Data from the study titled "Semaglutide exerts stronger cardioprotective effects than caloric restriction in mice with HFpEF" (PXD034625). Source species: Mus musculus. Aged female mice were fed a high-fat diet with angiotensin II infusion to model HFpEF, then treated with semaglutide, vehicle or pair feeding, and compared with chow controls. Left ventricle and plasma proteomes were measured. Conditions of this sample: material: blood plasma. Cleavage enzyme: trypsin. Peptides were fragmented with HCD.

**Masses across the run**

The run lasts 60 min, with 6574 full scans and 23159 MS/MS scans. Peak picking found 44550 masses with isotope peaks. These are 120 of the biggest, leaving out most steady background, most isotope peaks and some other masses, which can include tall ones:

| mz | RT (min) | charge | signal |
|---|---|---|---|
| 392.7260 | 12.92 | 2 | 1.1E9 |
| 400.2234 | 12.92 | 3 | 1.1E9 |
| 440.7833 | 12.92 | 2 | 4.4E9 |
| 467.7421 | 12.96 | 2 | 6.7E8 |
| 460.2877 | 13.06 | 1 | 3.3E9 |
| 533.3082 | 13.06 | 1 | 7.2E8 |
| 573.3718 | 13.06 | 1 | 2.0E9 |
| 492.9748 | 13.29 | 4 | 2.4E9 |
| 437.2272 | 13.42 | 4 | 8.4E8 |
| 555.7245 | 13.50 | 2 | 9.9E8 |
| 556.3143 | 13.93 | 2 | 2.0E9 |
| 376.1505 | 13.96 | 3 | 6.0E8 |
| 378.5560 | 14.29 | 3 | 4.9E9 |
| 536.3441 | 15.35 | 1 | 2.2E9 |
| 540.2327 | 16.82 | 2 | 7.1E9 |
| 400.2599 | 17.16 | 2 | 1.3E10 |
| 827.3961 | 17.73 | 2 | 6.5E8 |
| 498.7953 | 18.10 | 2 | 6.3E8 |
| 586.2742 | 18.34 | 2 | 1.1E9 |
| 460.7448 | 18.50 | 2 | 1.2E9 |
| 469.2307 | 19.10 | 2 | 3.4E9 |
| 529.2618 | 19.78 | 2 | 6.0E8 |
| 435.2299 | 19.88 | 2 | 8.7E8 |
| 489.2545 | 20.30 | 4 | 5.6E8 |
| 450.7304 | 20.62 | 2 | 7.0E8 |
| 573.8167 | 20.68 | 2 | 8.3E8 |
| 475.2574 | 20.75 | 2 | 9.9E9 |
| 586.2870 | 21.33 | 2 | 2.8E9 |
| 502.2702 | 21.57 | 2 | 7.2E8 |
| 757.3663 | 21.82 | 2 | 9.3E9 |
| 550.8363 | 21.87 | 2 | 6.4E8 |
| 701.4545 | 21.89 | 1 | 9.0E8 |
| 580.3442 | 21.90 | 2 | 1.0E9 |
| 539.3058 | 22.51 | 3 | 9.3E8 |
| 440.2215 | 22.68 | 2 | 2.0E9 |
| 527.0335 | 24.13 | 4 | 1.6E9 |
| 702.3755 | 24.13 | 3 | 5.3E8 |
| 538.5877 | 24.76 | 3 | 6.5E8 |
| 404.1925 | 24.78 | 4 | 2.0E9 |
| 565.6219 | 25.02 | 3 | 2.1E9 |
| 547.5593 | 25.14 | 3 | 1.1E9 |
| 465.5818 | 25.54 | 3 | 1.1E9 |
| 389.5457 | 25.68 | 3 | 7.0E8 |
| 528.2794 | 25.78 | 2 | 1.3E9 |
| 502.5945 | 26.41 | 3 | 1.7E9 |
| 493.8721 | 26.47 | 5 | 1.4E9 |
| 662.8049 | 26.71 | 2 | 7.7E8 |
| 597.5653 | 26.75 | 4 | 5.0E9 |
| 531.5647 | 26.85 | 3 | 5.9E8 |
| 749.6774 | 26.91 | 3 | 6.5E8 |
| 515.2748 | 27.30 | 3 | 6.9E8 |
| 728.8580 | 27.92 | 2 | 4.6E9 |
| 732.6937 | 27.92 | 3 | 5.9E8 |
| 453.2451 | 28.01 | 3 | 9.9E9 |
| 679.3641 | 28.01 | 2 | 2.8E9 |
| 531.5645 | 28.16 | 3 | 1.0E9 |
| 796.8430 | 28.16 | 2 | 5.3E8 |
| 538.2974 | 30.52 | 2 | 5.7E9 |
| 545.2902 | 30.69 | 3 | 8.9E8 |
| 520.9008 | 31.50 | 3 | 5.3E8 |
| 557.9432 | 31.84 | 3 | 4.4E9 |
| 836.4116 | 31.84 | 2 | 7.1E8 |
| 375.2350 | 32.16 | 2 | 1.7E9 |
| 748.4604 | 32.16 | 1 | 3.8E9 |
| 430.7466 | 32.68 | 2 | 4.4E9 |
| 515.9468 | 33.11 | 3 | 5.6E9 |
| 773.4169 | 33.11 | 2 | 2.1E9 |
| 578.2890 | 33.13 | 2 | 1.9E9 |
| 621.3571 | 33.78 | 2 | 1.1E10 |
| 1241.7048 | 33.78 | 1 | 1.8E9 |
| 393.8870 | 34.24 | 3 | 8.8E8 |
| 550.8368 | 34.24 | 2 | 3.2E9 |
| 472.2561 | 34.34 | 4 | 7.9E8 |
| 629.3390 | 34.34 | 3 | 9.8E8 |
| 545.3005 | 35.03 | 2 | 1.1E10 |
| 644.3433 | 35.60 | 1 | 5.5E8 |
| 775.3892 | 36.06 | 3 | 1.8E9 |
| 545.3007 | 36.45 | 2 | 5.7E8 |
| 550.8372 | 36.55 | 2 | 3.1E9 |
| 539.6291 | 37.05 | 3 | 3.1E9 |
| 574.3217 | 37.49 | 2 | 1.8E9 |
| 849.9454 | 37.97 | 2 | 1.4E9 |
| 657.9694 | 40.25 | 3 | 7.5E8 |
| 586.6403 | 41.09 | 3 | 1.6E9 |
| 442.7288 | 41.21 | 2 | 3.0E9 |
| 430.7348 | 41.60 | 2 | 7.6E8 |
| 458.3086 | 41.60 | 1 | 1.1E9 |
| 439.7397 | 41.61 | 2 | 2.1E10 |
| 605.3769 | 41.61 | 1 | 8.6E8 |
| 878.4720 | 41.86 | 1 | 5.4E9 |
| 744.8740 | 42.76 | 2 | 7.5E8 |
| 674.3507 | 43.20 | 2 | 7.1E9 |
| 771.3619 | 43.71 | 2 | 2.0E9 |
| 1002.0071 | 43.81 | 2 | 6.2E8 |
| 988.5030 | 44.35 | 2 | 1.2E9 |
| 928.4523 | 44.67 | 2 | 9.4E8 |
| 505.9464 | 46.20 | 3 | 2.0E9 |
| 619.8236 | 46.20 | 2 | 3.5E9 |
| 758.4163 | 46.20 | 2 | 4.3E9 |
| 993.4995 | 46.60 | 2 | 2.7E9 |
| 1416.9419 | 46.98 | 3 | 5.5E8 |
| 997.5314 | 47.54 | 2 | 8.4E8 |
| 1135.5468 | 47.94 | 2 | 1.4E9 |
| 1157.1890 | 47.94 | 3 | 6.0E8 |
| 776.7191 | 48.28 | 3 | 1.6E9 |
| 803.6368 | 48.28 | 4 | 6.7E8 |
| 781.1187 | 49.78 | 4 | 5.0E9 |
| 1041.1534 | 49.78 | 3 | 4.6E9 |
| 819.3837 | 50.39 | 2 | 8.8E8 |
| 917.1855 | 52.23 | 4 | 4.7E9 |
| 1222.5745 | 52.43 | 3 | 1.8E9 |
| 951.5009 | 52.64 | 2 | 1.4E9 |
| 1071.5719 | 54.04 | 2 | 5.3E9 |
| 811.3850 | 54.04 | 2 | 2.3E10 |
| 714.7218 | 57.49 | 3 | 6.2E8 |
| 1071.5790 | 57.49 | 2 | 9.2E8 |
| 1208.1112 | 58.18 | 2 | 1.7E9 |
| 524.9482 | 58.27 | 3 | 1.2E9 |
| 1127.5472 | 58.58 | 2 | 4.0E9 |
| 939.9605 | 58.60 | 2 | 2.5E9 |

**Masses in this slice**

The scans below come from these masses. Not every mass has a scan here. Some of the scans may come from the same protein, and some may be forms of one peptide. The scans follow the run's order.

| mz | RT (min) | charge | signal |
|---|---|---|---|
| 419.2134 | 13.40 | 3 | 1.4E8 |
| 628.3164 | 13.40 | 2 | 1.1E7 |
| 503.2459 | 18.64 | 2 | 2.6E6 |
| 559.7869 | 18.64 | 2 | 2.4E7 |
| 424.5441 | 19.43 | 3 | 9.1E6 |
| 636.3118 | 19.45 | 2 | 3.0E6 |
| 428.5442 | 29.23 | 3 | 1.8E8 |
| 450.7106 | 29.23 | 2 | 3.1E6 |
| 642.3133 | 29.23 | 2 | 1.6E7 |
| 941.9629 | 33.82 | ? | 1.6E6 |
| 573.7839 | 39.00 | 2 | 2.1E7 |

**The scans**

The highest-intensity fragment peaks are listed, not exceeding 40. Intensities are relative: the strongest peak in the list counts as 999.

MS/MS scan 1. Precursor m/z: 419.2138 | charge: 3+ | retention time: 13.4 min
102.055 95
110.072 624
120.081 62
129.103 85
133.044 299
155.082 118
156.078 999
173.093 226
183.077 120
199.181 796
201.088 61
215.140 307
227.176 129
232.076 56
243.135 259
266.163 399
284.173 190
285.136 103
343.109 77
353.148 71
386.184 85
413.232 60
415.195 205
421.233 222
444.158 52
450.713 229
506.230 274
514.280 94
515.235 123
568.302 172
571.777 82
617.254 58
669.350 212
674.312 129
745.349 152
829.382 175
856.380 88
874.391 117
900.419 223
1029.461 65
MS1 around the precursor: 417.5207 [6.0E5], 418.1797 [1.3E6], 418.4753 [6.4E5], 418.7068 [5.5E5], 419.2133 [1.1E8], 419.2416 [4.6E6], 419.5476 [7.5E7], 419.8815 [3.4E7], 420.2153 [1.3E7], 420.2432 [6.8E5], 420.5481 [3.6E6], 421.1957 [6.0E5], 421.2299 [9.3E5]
Fragment assignments: 102.055 imm. E, 110.072 imm. H, 120.081 imm. F, 133.044 imm. C(cam), 156.078 y1, 173.093 internal EA-CO, 183.077 internal EA-H2O, 199.181 a2, 201.088 internal EA, 215.140 internal LE-CO, 227.176 b2, 232.076 internal AC[Carbamidomethyl], 243.135 internal LE, 266.163 y2-H2O, 284.173 y2, 285.136 internal FH, 386.184 internal TFH, 413.232 internal FHK, 415.195 y6++, 421.233 y3, 450.713 y7++, 506.230 y8-H2O++, 514.280 internal TFHK, 515.235 y8++, 568.302 y4, 571.777 y9++, 669.350 y5, 829.382 y6, 900.419 y7, 1029.461 y8
Suggested sequence: LLEAC[Carbamidomethyl]TFHKH [very high, 99%]

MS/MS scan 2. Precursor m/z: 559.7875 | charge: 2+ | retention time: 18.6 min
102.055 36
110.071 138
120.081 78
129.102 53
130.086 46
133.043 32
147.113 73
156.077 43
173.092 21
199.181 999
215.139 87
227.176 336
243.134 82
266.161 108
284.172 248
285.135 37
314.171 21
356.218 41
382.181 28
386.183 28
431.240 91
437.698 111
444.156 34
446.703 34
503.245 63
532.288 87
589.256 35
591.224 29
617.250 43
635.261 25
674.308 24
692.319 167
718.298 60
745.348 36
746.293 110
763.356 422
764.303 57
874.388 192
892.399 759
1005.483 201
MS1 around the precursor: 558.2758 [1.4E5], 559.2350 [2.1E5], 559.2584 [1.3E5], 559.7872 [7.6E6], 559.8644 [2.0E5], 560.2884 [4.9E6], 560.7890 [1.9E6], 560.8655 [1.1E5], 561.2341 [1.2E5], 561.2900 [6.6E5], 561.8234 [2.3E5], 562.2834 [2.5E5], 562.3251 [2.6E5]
Relative to scan 1, the neutral mass is about 137.06 Da lighter. Recurring here: scan 1's b2. Moved by the same mass: that scan's y2 to 147.113 (y1 here), y3 to 284.172 (y2 here), y4 to 431.240 (y3 here), y5 to 532.288 (y4 here), y6 to 692.319 (y5 here).
Fragment assignments: 102.055 imm. E, 110.071 imm. H, 120.081 imm. F, 129.102 y1-H2O, 130.086 y1-NH3, 133.043 imm. C(cam), 147.113 y1, 199.181 a2, 215.139 internal LE-CO, 227.176 b2, 243.134 internal LE, 266.161 y2-H2O, 284.172 y2, 285.135 internal FH, 314.171 internal LEA, 356.218 b3, 382.181 y6++, 386.183 internal TFH, 431.240 y3, 437.698 y7-H2O++, 446.703 y7++, 503.245 y8++, 532.288 y4, 674.308 y5-H2O, 692.319 y5, 745.348 y6-H2O, 763.356 y6, 874.388 y7-H2O, 892.399 y7, 1005.483 y8
Suggested sequence: LLEAC[Carbamidomethyl]TFHK [very high, 99%]

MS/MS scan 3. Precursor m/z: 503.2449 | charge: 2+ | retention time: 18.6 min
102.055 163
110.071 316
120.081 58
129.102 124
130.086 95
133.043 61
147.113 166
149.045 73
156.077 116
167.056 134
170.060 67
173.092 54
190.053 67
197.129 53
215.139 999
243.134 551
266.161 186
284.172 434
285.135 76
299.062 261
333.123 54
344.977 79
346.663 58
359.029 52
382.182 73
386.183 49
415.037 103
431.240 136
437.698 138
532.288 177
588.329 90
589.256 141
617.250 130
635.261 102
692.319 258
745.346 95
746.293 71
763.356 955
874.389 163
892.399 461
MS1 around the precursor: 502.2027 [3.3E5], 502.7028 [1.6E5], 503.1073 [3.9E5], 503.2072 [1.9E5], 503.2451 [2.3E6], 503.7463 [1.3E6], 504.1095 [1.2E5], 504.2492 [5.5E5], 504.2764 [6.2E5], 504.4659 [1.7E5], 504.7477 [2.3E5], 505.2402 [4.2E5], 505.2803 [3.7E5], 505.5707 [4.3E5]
Relative to scan 2, the neutral mass is about 113.09 Da lighter. The two peak together, so the shorter may have broken off the longer in the ion source. Recurring here: scan 2's y1, y2, y3, y4, y5, y6, y6++ and y7. Shifted by that mass: that scan's b3 to 243.134 (b2 here).
Fragment assignments: 102.055 imm. E, 110.071 imm. H, 120.081 imm. F, 129.102 y1-H2O, 130.086 y1-NH3, 133.043 imm. C(cam), 147.113 y1, 215.139 a2, 243.134 b2, 266.161 y2-H2O, 284.172 y2, 285.135 internal FH, 333.123 internal AC[Carbamidomethyl]T, 346.663 y5++, 382.182 y6++, 386.183 internal TFH, 431.240 y3, 437.698 y7-H2O++, 532.288 y4, 692.319 y5, 745.346 y6-H2O, 763.356 y6, 874.389 y7-H2O, 892.399 y7
Suggested sequence: LEAC[Carbamidomethyl]TFHK [very high, 99%]

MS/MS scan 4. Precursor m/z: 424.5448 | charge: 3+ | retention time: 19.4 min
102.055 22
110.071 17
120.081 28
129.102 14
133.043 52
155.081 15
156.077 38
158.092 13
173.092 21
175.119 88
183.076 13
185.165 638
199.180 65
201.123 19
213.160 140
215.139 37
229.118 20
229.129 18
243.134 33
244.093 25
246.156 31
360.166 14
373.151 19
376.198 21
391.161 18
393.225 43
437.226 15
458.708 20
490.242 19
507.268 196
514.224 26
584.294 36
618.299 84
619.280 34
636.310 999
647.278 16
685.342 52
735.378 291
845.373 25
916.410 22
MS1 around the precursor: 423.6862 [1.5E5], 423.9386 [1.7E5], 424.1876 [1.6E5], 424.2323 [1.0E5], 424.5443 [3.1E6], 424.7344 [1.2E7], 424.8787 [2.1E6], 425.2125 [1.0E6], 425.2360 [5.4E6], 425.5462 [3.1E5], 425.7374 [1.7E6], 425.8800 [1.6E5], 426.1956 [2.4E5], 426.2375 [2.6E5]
Fragment assignments: 102.055 imm. E, 110.071 imm. H, 120.081 imm. F, 133.043 imm. C(cam), 156.077 y1, 199.180 a2, 437.226 y3, 458.708 y7++, 514.224 y8-H2O++, 584.294 y4, 636.310 p++, 685.342 y5, 845.373 y6, 916.410 y7
Suggested sequence: LLEAC[Carbamidomethyl]TFH[Oxidation]KH [very low, 35%]; else something unlisted [moderate, 65%]

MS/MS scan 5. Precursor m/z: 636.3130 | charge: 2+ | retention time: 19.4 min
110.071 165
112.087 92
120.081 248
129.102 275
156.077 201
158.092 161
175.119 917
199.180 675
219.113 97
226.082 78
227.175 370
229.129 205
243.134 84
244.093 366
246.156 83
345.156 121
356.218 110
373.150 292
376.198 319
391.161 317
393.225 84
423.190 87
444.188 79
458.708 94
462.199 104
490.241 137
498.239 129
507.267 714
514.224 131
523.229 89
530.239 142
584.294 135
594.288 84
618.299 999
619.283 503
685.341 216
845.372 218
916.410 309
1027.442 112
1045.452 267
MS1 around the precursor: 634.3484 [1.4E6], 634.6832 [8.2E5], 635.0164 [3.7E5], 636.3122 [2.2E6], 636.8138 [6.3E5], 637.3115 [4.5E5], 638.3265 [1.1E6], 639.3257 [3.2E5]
Compared with scan 1, this peptide measures about 15.99 Da heavier. Shared peaks include scan 1's b2 and y1. Moved by the same mass, divided by the ion's charge: scan 1's y4 to 584.294, y5 to 685.341, y6 to 845.372, y6++ to 423.190, y7 to 916.410.
Fragment assignments: 110.071 imm. H, 120.081 imm. F, 156.077 y1, 199.180 a2, 227.175 b2, 356.218 b3, 423.190 y6++, 458.708 y7++, 514.224 y8-H2O++, 523.229 y8++, 584.294 y4, 685.341 y5, 845.372 y6, 916.410 y7, 1027.442 y8-H2O, 1045.452 y8
Suggested sequence: LLEAC[Carbamidomethyl]TFH[Oxidation]KH [moderate, 70%]; else something unlisted [very low, 30%]

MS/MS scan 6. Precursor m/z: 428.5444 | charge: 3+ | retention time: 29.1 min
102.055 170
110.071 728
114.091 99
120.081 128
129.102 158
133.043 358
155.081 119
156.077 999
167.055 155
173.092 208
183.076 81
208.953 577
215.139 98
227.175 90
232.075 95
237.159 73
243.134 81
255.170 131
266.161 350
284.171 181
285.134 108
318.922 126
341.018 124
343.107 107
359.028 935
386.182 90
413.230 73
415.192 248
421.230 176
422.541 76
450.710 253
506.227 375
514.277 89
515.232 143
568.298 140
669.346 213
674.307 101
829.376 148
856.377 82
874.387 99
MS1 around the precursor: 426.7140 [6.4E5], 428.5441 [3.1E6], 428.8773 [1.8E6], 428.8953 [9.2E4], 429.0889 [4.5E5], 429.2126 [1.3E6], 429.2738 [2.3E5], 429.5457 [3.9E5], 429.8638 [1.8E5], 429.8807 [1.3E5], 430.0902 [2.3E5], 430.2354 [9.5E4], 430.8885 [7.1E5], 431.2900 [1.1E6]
Relative to scan 1, the neutral mass is about 27.99 Da heavier. Shared peaks include scan 1's y2, y3, y4, y5, y6, y6++, y7++ and y8++. Moved by the same mass: that scan's b2 to 255.170.
Fragment assignments: 102.055 imm. E, 110.071 imm. H, 114.091 a1, 120.081 imm. F, 133.043 imm. C(cam), 156.077 y1, 215.139 internal LE-CO, 227.175 a2, 232.075 internal AC[Carbamidomethyl], 237.159 b2-H2O, 243.134 internal LE, 255.170 b2, 266.161 y2-H2O, 284.171 y2, 285.134 internal FH, 386.182 internal TFH, 413.230 internal FHK, 415.192 y6++, 421.230 y3, 422.541 p-H2O+++, 450.710 y7++, 506.227 y8-H2O++, 514.277 internal TFHK, 515.232 y8++, 568.298 y4, 669.346 y5, 829.376 y6
Suggested sequence: [Formyl]-LLEAC[Carbamidomethyl]TFHKH [moderate, 75%]; else something unlisted [very low, 25%]

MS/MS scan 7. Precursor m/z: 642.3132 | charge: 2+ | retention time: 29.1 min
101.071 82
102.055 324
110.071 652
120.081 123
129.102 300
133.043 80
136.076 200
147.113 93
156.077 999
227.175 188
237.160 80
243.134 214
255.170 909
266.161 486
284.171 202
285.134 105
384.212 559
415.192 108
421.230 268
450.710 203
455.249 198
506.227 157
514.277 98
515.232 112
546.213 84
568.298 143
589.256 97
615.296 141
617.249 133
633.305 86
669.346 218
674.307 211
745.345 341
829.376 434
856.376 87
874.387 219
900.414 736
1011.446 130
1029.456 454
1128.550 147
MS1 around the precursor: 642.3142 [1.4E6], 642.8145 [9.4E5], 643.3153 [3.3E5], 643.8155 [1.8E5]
Against scan 1, the neutral mass is about 27.99 Da heavier. Recurring here: scan 1's y4, y5, y6, y6++, y7, y7++, y8 and y8++. Shifted by that mass: that scan's b2 to 255.170.
Fragment assignments: 102.055 imm. E, 110.071 imm. H, 120.081 imm. F, 133.043 imm. C(cam), 156.077 y1, 227.175 a2, 237.160 b2-H2O, 243.134 internal LE, 255.170 b2, 266.161 y2-H2O, 284.171 y2, 285.134 internal FH, 384.212 b3, 415.192 y6++, 421.230 y3, 450.710 y7++, 455.249 b4, 506.227 y8-H2O++, 514.277 internal TFHK, 515.232 y8++, 546.213 internal C[Carbamidomethyl]TFH, 568.298 y4, 633.305 p-H2O++, 669.346 y5, 829.376 y6, 900.414 y7, 1011.446 y8-H2O, 1029.456 y8, 1128.550 b9
Suggested sequence: [Formyl]-LLEAC[Carbamidomethyl]TFHKH [high, 85%]; else something unlisted [very low, 15%]

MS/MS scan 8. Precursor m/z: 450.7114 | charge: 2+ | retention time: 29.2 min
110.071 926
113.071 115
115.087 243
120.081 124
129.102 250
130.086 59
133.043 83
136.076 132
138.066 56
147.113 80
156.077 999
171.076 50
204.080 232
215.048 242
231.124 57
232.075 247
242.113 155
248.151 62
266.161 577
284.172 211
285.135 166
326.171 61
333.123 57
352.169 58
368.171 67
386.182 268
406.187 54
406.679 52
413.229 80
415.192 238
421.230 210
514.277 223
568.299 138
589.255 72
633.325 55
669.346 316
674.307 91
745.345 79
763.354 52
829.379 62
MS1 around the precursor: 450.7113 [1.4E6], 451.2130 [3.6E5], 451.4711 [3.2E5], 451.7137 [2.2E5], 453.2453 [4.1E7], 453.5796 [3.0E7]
Compared with scan 1, the neutral mass is about 355.21 Da lighter. The peaks in common include scan 1's y1, y2, y3, y4, y5, y6 and y6++.
Fragment assignments: 110.071 imm. H, 120.081 imm. F, 133.043 imm. C(cam), 138.066 y1-H2O, 156.077 y1, 204.080 a2, 232.075 b2, 266.161 y2-H2O, 284.172 y2, 285.135 internal FH, 326.171 y5-H2O++, 333.123 b3, 368.171 internal TFH-H2O, 386.182 internal TFH, 406.187 y6-H2O++, 406.679 y6-NH3++, 413.229 internal FHK, 415.192 y6++, 421.230 y3, 514.277 internal TFHK, 568.299 y4, 669.346 y5, 745.345 b6, 829.379 y6
Suggested sequence: AC[Carbamidomethyl]TFHKH [very high, 99%]

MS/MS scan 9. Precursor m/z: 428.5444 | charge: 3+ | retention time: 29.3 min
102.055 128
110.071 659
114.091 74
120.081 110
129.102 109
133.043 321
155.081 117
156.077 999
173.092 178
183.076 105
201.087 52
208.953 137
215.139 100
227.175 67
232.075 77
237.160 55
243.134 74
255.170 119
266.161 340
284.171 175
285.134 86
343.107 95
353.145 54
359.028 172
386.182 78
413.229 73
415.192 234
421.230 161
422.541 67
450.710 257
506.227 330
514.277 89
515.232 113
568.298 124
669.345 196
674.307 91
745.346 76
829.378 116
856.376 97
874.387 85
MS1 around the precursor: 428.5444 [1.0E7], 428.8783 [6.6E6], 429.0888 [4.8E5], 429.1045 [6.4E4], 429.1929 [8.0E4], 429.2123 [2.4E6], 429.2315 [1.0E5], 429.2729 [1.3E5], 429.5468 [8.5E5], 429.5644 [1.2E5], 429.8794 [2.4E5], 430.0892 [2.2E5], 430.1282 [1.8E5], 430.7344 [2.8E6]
Same neutral mass as scan 7, in a different charge state and at about the same time. Shared peaks include scan 7's y2, y3, y4, y5, y6, y6++, y7++ and y8++.
Fragment assignments: 102.055 imm. E, 110.071 imm. H, 114.091 a1, 120.081 imm. F, 133.043 imm. C(cam), 156.077 y1, 173.092 internal EA-CO, 183.076 internal EA-H2O, 201.087 internal EA, 215.139 internal LE-CO, 227.175 a2, 232.075 internal AC[Carbamidomethyl], 237.160 b2-H2O, 243.134 internal LE, 255.170 b2, 266.161 y2-H2O, 284.171 y2, 285.134 internal FH, 386.182 internal TFH, 413.229 internal FHK, 415.192 y6++, 421.230 y3, 422.541 p-H2O+++, 450.710 y7++, 506.227 y8-H2O++, 514.277 internal TFHK, 515.232 y8++, 568.298 y4, 669.345 y5, 829.378 y6
Suggested sequence: [Formyl]-LLEAC[Carbamidomethyl]TFHKH [high, 85%]; else something unlisted [very low, 15%]

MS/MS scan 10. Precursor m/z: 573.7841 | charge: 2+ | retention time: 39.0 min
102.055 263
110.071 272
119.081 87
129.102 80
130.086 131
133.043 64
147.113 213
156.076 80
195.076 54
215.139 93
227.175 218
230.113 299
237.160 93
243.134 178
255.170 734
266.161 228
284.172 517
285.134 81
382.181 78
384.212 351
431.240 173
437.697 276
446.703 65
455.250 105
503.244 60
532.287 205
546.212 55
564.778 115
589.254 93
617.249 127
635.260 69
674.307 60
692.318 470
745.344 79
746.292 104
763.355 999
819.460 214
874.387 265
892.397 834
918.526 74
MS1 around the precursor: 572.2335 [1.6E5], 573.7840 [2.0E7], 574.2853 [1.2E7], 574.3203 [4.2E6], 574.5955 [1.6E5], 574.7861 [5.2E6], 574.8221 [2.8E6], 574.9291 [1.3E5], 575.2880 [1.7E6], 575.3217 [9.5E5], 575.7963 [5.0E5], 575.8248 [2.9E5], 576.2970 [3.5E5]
Relative to scan 2, this peptide measures about 27.99 Da heavier. Recurring here: that scan's y3, y4, y5, y6, y6++, y7, y7++ and y8++. Shifted by that mass: that scan's b2 to 255.170, b3 to 384.212.
Fragment assignments: 102.055 imm. E, 110.071 imm. H, 129.102 y1-H2O, 130.086 y1-NH3, 133.043 imm. C(cam), 147.113 y1, 215.139 internal LE-CO, 227.175 a2, 237.160 b2-H2O, 243.134 internal LE, 255.170 b2, 266.161 y2-H2O, 284.172 y2, 285.134 internal FH, 382.181 y6++, 384.212 b3, 431.240 y3, 437.697 y7-H2O++, 446.703 y7++, 455.250 b4, 503.244 y8++, 532.287 y4, 546.212 internal C[Carbamidomethyl]TFH, 564.778 p-H2O++, 674.307 y5-H2O, 692.318 y5, 745.344 y6-H2O, 763.355 y6, 874.387 y7-H2O, 892.397 y7
Suggested sequence: [Formyl]-LLEAC[Carbamidomethyl]TFHK [high, 90%]

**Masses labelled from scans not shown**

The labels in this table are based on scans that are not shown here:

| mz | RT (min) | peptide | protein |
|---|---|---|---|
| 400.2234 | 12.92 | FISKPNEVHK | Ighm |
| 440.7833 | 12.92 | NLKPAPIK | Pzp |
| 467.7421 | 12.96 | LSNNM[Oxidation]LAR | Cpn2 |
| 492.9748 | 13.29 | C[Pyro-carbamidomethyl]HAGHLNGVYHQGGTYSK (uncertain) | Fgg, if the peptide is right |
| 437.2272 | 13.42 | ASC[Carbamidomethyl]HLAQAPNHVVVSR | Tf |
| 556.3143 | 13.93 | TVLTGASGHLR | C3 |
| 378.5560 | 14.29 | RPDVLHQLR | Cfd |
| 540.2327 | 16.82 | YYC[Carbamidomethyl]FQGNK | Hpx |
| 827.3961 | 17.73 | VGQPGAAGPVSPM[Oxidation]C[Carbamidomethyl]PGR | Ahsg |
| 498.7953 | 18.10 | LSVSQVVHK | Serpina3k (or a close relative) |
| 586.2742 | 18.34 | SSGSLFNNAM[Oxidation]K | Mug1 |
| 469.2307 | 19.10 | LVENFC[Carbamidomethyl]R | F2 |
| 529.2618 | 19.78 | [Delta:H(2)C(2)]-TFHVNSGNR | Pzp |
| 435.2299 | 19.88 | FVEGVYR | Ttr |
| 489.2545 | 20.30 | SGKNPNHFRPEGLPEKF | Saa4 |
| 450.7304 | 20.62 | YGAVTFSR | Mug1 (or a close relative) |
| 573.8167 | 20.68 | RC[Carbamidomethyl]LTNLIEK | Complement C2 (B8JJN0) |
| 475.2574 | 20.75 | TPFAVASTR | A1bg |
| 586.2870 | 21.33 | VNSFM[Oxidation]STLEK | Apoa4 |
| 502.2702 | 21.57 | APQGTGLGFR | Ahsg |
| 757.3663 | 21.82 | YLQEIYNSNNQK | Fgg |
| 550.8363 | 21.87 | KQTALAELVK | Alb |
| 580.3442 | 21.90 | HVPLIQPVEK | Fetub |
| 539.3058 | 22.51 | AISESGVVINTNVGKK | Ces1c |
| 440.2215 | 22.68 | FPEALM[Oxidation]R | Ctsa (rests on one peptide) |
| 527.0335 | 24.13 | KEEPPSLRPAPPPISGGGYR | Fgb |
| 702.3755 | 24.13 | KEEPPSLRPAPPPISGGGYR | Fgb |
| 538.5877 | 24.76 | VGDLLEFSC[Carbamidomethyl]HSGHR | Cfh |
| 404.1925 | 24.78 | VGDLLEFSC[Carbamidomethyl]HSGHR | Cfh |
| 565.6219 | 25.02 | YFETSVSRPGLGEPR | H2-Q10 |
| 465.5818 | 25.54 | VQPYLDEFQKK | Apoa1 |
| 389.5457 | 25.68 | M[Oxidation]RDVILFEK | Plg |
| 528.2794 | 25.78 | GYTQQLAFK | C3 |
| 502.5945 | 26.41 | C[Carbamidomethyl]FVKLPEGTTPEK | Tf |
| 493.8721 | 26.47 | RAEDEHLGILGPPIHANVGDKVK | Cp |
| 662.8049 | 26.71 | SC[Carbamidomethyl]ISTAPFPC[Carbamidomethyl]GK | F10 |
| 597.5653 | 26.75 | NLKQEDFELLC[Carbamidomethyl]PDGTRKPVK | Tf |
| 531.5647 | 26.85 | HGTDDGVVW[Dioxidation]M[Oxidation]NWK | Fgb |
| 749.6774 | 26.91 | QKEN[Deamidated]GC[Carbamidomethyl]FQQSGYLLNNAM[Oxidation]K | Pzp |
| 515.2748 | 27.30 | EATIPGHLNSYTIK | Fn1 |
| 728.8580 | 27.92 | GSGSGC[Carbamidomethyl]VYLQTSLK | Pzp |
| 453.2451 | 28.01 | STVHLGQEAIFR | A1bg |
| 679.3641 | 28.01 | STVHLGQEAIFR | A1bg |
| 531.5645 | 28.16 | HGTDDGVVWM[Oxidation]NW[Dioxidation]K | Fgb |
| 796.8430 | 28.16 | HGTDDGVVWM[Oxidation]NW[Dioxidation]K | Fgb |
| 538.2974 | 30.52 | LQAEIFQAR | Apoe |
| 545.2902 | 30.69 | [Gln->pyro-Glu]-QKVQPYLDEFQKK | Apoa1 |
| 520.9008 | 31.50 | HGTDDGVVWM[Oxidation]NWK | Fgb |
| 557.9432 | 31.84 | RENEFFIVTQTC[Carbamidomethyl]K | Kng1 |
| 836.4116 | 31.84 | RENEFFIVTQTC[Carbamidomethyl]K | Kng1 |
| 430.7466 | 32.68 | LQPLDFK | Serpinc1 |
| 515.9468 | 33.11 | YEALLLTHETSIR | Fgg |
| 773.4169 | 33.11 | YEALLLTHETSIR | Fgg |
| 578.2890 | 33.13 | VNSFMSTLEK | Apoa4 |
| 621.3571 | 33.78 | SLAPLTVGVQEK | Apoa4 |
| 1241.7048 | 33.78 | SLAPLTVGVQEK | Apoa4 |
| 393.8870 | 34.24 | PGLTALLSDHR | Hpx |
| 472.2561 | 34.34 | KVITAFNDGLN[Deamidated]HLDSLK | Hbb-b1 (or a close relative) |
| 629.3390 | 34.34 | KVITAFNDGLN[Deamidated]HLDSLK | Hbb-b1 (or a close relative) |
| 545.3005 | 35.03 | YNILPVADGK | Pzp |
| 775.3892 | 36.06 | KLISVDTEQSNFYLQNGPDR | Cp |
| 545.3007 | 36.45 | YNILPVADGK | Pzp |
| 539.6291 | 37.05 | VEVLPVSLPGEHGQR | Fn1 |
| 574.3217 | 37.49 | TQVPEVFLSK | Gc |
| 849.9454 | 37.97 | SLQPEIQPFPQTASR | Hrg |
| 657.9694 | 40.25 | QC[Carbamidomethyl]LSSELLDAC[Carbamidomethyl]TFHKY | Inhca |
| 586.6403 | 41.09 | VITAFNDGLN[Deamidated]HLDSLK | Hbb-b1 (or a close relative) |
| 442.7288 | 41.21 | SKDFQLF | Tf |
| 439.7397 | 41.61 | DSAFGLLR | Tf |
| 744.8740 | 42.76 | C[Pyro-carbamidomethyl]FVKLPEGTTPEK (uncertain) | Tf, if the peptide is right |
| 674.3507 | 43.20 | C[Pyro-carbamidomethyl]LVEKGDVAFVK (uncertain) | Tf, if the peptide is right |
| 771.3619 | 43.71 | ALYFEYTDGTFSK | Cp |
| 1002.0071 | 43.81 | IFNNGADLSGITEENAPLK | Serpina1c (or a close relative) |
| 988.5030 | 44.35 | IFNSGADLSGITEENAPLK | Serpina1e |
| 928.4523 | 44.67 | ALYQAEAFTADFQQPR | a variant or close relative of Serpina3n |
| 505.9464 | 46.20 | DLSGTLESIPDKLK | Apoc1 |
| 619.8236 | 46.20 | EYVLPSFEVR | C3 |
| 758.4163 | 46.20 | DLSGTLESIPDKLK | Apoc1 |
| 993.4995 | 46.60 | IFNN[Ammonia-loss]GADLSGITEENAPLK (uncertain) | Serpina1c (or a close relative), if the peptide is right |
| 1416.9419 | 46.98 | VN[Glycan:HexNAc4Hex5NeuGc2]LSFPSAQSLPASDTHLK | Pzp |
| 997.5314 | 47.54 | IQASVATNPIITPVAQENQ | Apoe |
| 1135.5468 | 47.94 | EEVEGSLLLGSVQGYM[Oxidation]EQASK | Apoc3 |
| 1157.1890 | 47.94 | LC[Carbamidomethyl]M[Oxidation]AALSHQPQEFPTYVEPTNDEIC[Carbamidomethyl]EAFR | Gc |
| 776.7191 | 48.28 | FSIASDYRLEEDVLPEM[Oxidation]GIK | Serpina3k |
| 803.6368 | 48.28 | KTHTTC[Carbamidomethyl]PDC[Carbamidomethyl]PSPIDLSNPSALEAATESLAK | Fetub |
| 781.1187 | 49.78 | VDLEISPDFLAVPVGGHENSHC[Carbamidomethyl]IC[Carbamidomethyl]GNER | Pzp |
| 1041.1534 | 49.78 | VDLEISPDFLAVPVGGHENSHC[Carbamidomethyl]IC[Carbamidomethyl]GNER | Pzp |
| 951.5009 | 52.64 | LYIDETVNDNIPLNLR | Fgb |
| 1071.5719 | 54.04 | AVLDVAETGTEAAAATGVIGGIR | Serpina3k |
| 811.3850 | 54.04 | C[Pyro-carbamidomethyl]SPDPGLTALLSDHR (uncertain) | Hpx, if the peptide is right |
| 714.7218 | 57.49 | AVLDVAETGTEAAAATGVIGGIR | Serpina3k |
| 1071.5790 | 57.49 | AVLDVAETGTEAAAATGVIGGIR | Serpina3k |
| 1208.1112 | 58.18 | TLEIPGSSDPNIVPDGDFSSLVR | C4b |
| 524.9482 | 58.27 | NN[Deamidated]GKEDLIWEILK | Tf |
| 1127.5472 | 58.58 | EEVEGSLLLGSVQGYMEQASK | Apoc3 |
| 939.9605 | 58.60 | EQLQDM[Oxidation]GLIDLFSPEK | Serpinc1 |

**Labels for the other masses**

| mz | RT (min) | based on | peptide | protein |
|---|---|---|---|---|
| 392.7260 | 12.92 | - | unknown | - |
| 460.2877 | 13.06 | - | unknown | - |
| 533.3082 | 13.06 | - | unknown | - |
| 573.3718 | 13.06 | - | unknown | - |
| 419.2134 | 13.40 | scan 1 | LLEAC[Carbamidomethyl]TFHKH | Tf |
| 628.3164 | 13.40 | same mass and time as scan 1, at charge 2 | LLEAC[Carbamidomethyl]TFHKH | Tf |
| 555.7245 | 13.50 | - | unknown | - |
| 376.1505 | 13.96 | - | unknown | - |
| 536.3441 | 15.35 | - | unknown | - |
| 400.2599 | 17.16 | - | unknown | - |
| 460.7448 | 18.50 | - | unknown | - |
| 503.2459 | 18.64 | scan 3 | LEAC[Carbamidomethyl]TFHK | Tf |
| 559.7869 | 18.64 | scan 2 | LLEAC[Carbamidomethyl]TFHK | Tf |
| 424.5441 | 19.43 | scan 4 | LLEAC[Carbamidomethyl]TFH[Oxidation]KH (only a guess) | Tf, if the peptide is right |
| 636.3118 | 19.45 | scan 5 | LLEAC[Carbamidomethyl]TFH[Oxidation]KH (uncertain) | Tf, if the peptide is right |
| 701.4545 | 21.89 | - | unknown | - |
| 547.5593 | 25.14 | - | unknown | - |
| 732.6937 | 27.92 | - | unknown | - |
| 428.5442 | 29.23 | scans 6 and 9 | [Formyl]-LLEAC[Carbamidomethyl]TFHKH | Tf |
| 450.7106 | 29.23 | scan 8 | AC[Carbamidomethyl]TFHKH | Tf |
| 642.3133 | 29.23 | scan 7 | [Formyl]-LLEAC[Carbamidomethyl]TFHKH | Tf |
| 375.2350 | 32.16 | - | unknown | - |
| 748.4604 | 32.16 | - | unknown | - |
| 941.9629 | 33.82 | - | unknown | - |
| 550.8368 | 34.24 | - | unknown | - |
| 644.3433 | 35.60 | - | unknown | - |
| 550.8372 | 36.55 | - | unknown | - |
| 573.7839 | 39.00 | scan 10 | [Formyl]-LLEAC[Carbamidomethyl]TFHK | Tf |
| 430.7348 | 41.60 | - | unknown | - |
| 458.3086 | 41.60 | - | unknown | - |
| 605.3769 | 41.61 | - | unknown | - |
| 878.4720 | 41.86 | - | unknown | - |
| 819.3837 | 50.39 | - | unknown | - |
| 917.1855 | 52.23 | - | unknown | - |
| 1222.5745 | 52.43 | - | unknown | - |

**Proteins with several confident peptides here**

- Scans 1, 2, 3, 7, 8, 9 and 10: 4 peptides of Serotransferrin (Tf, Q921I1). These scans cover residues 688-697 of its 697 residues. Scans 4, 5 and 6 may belong here too.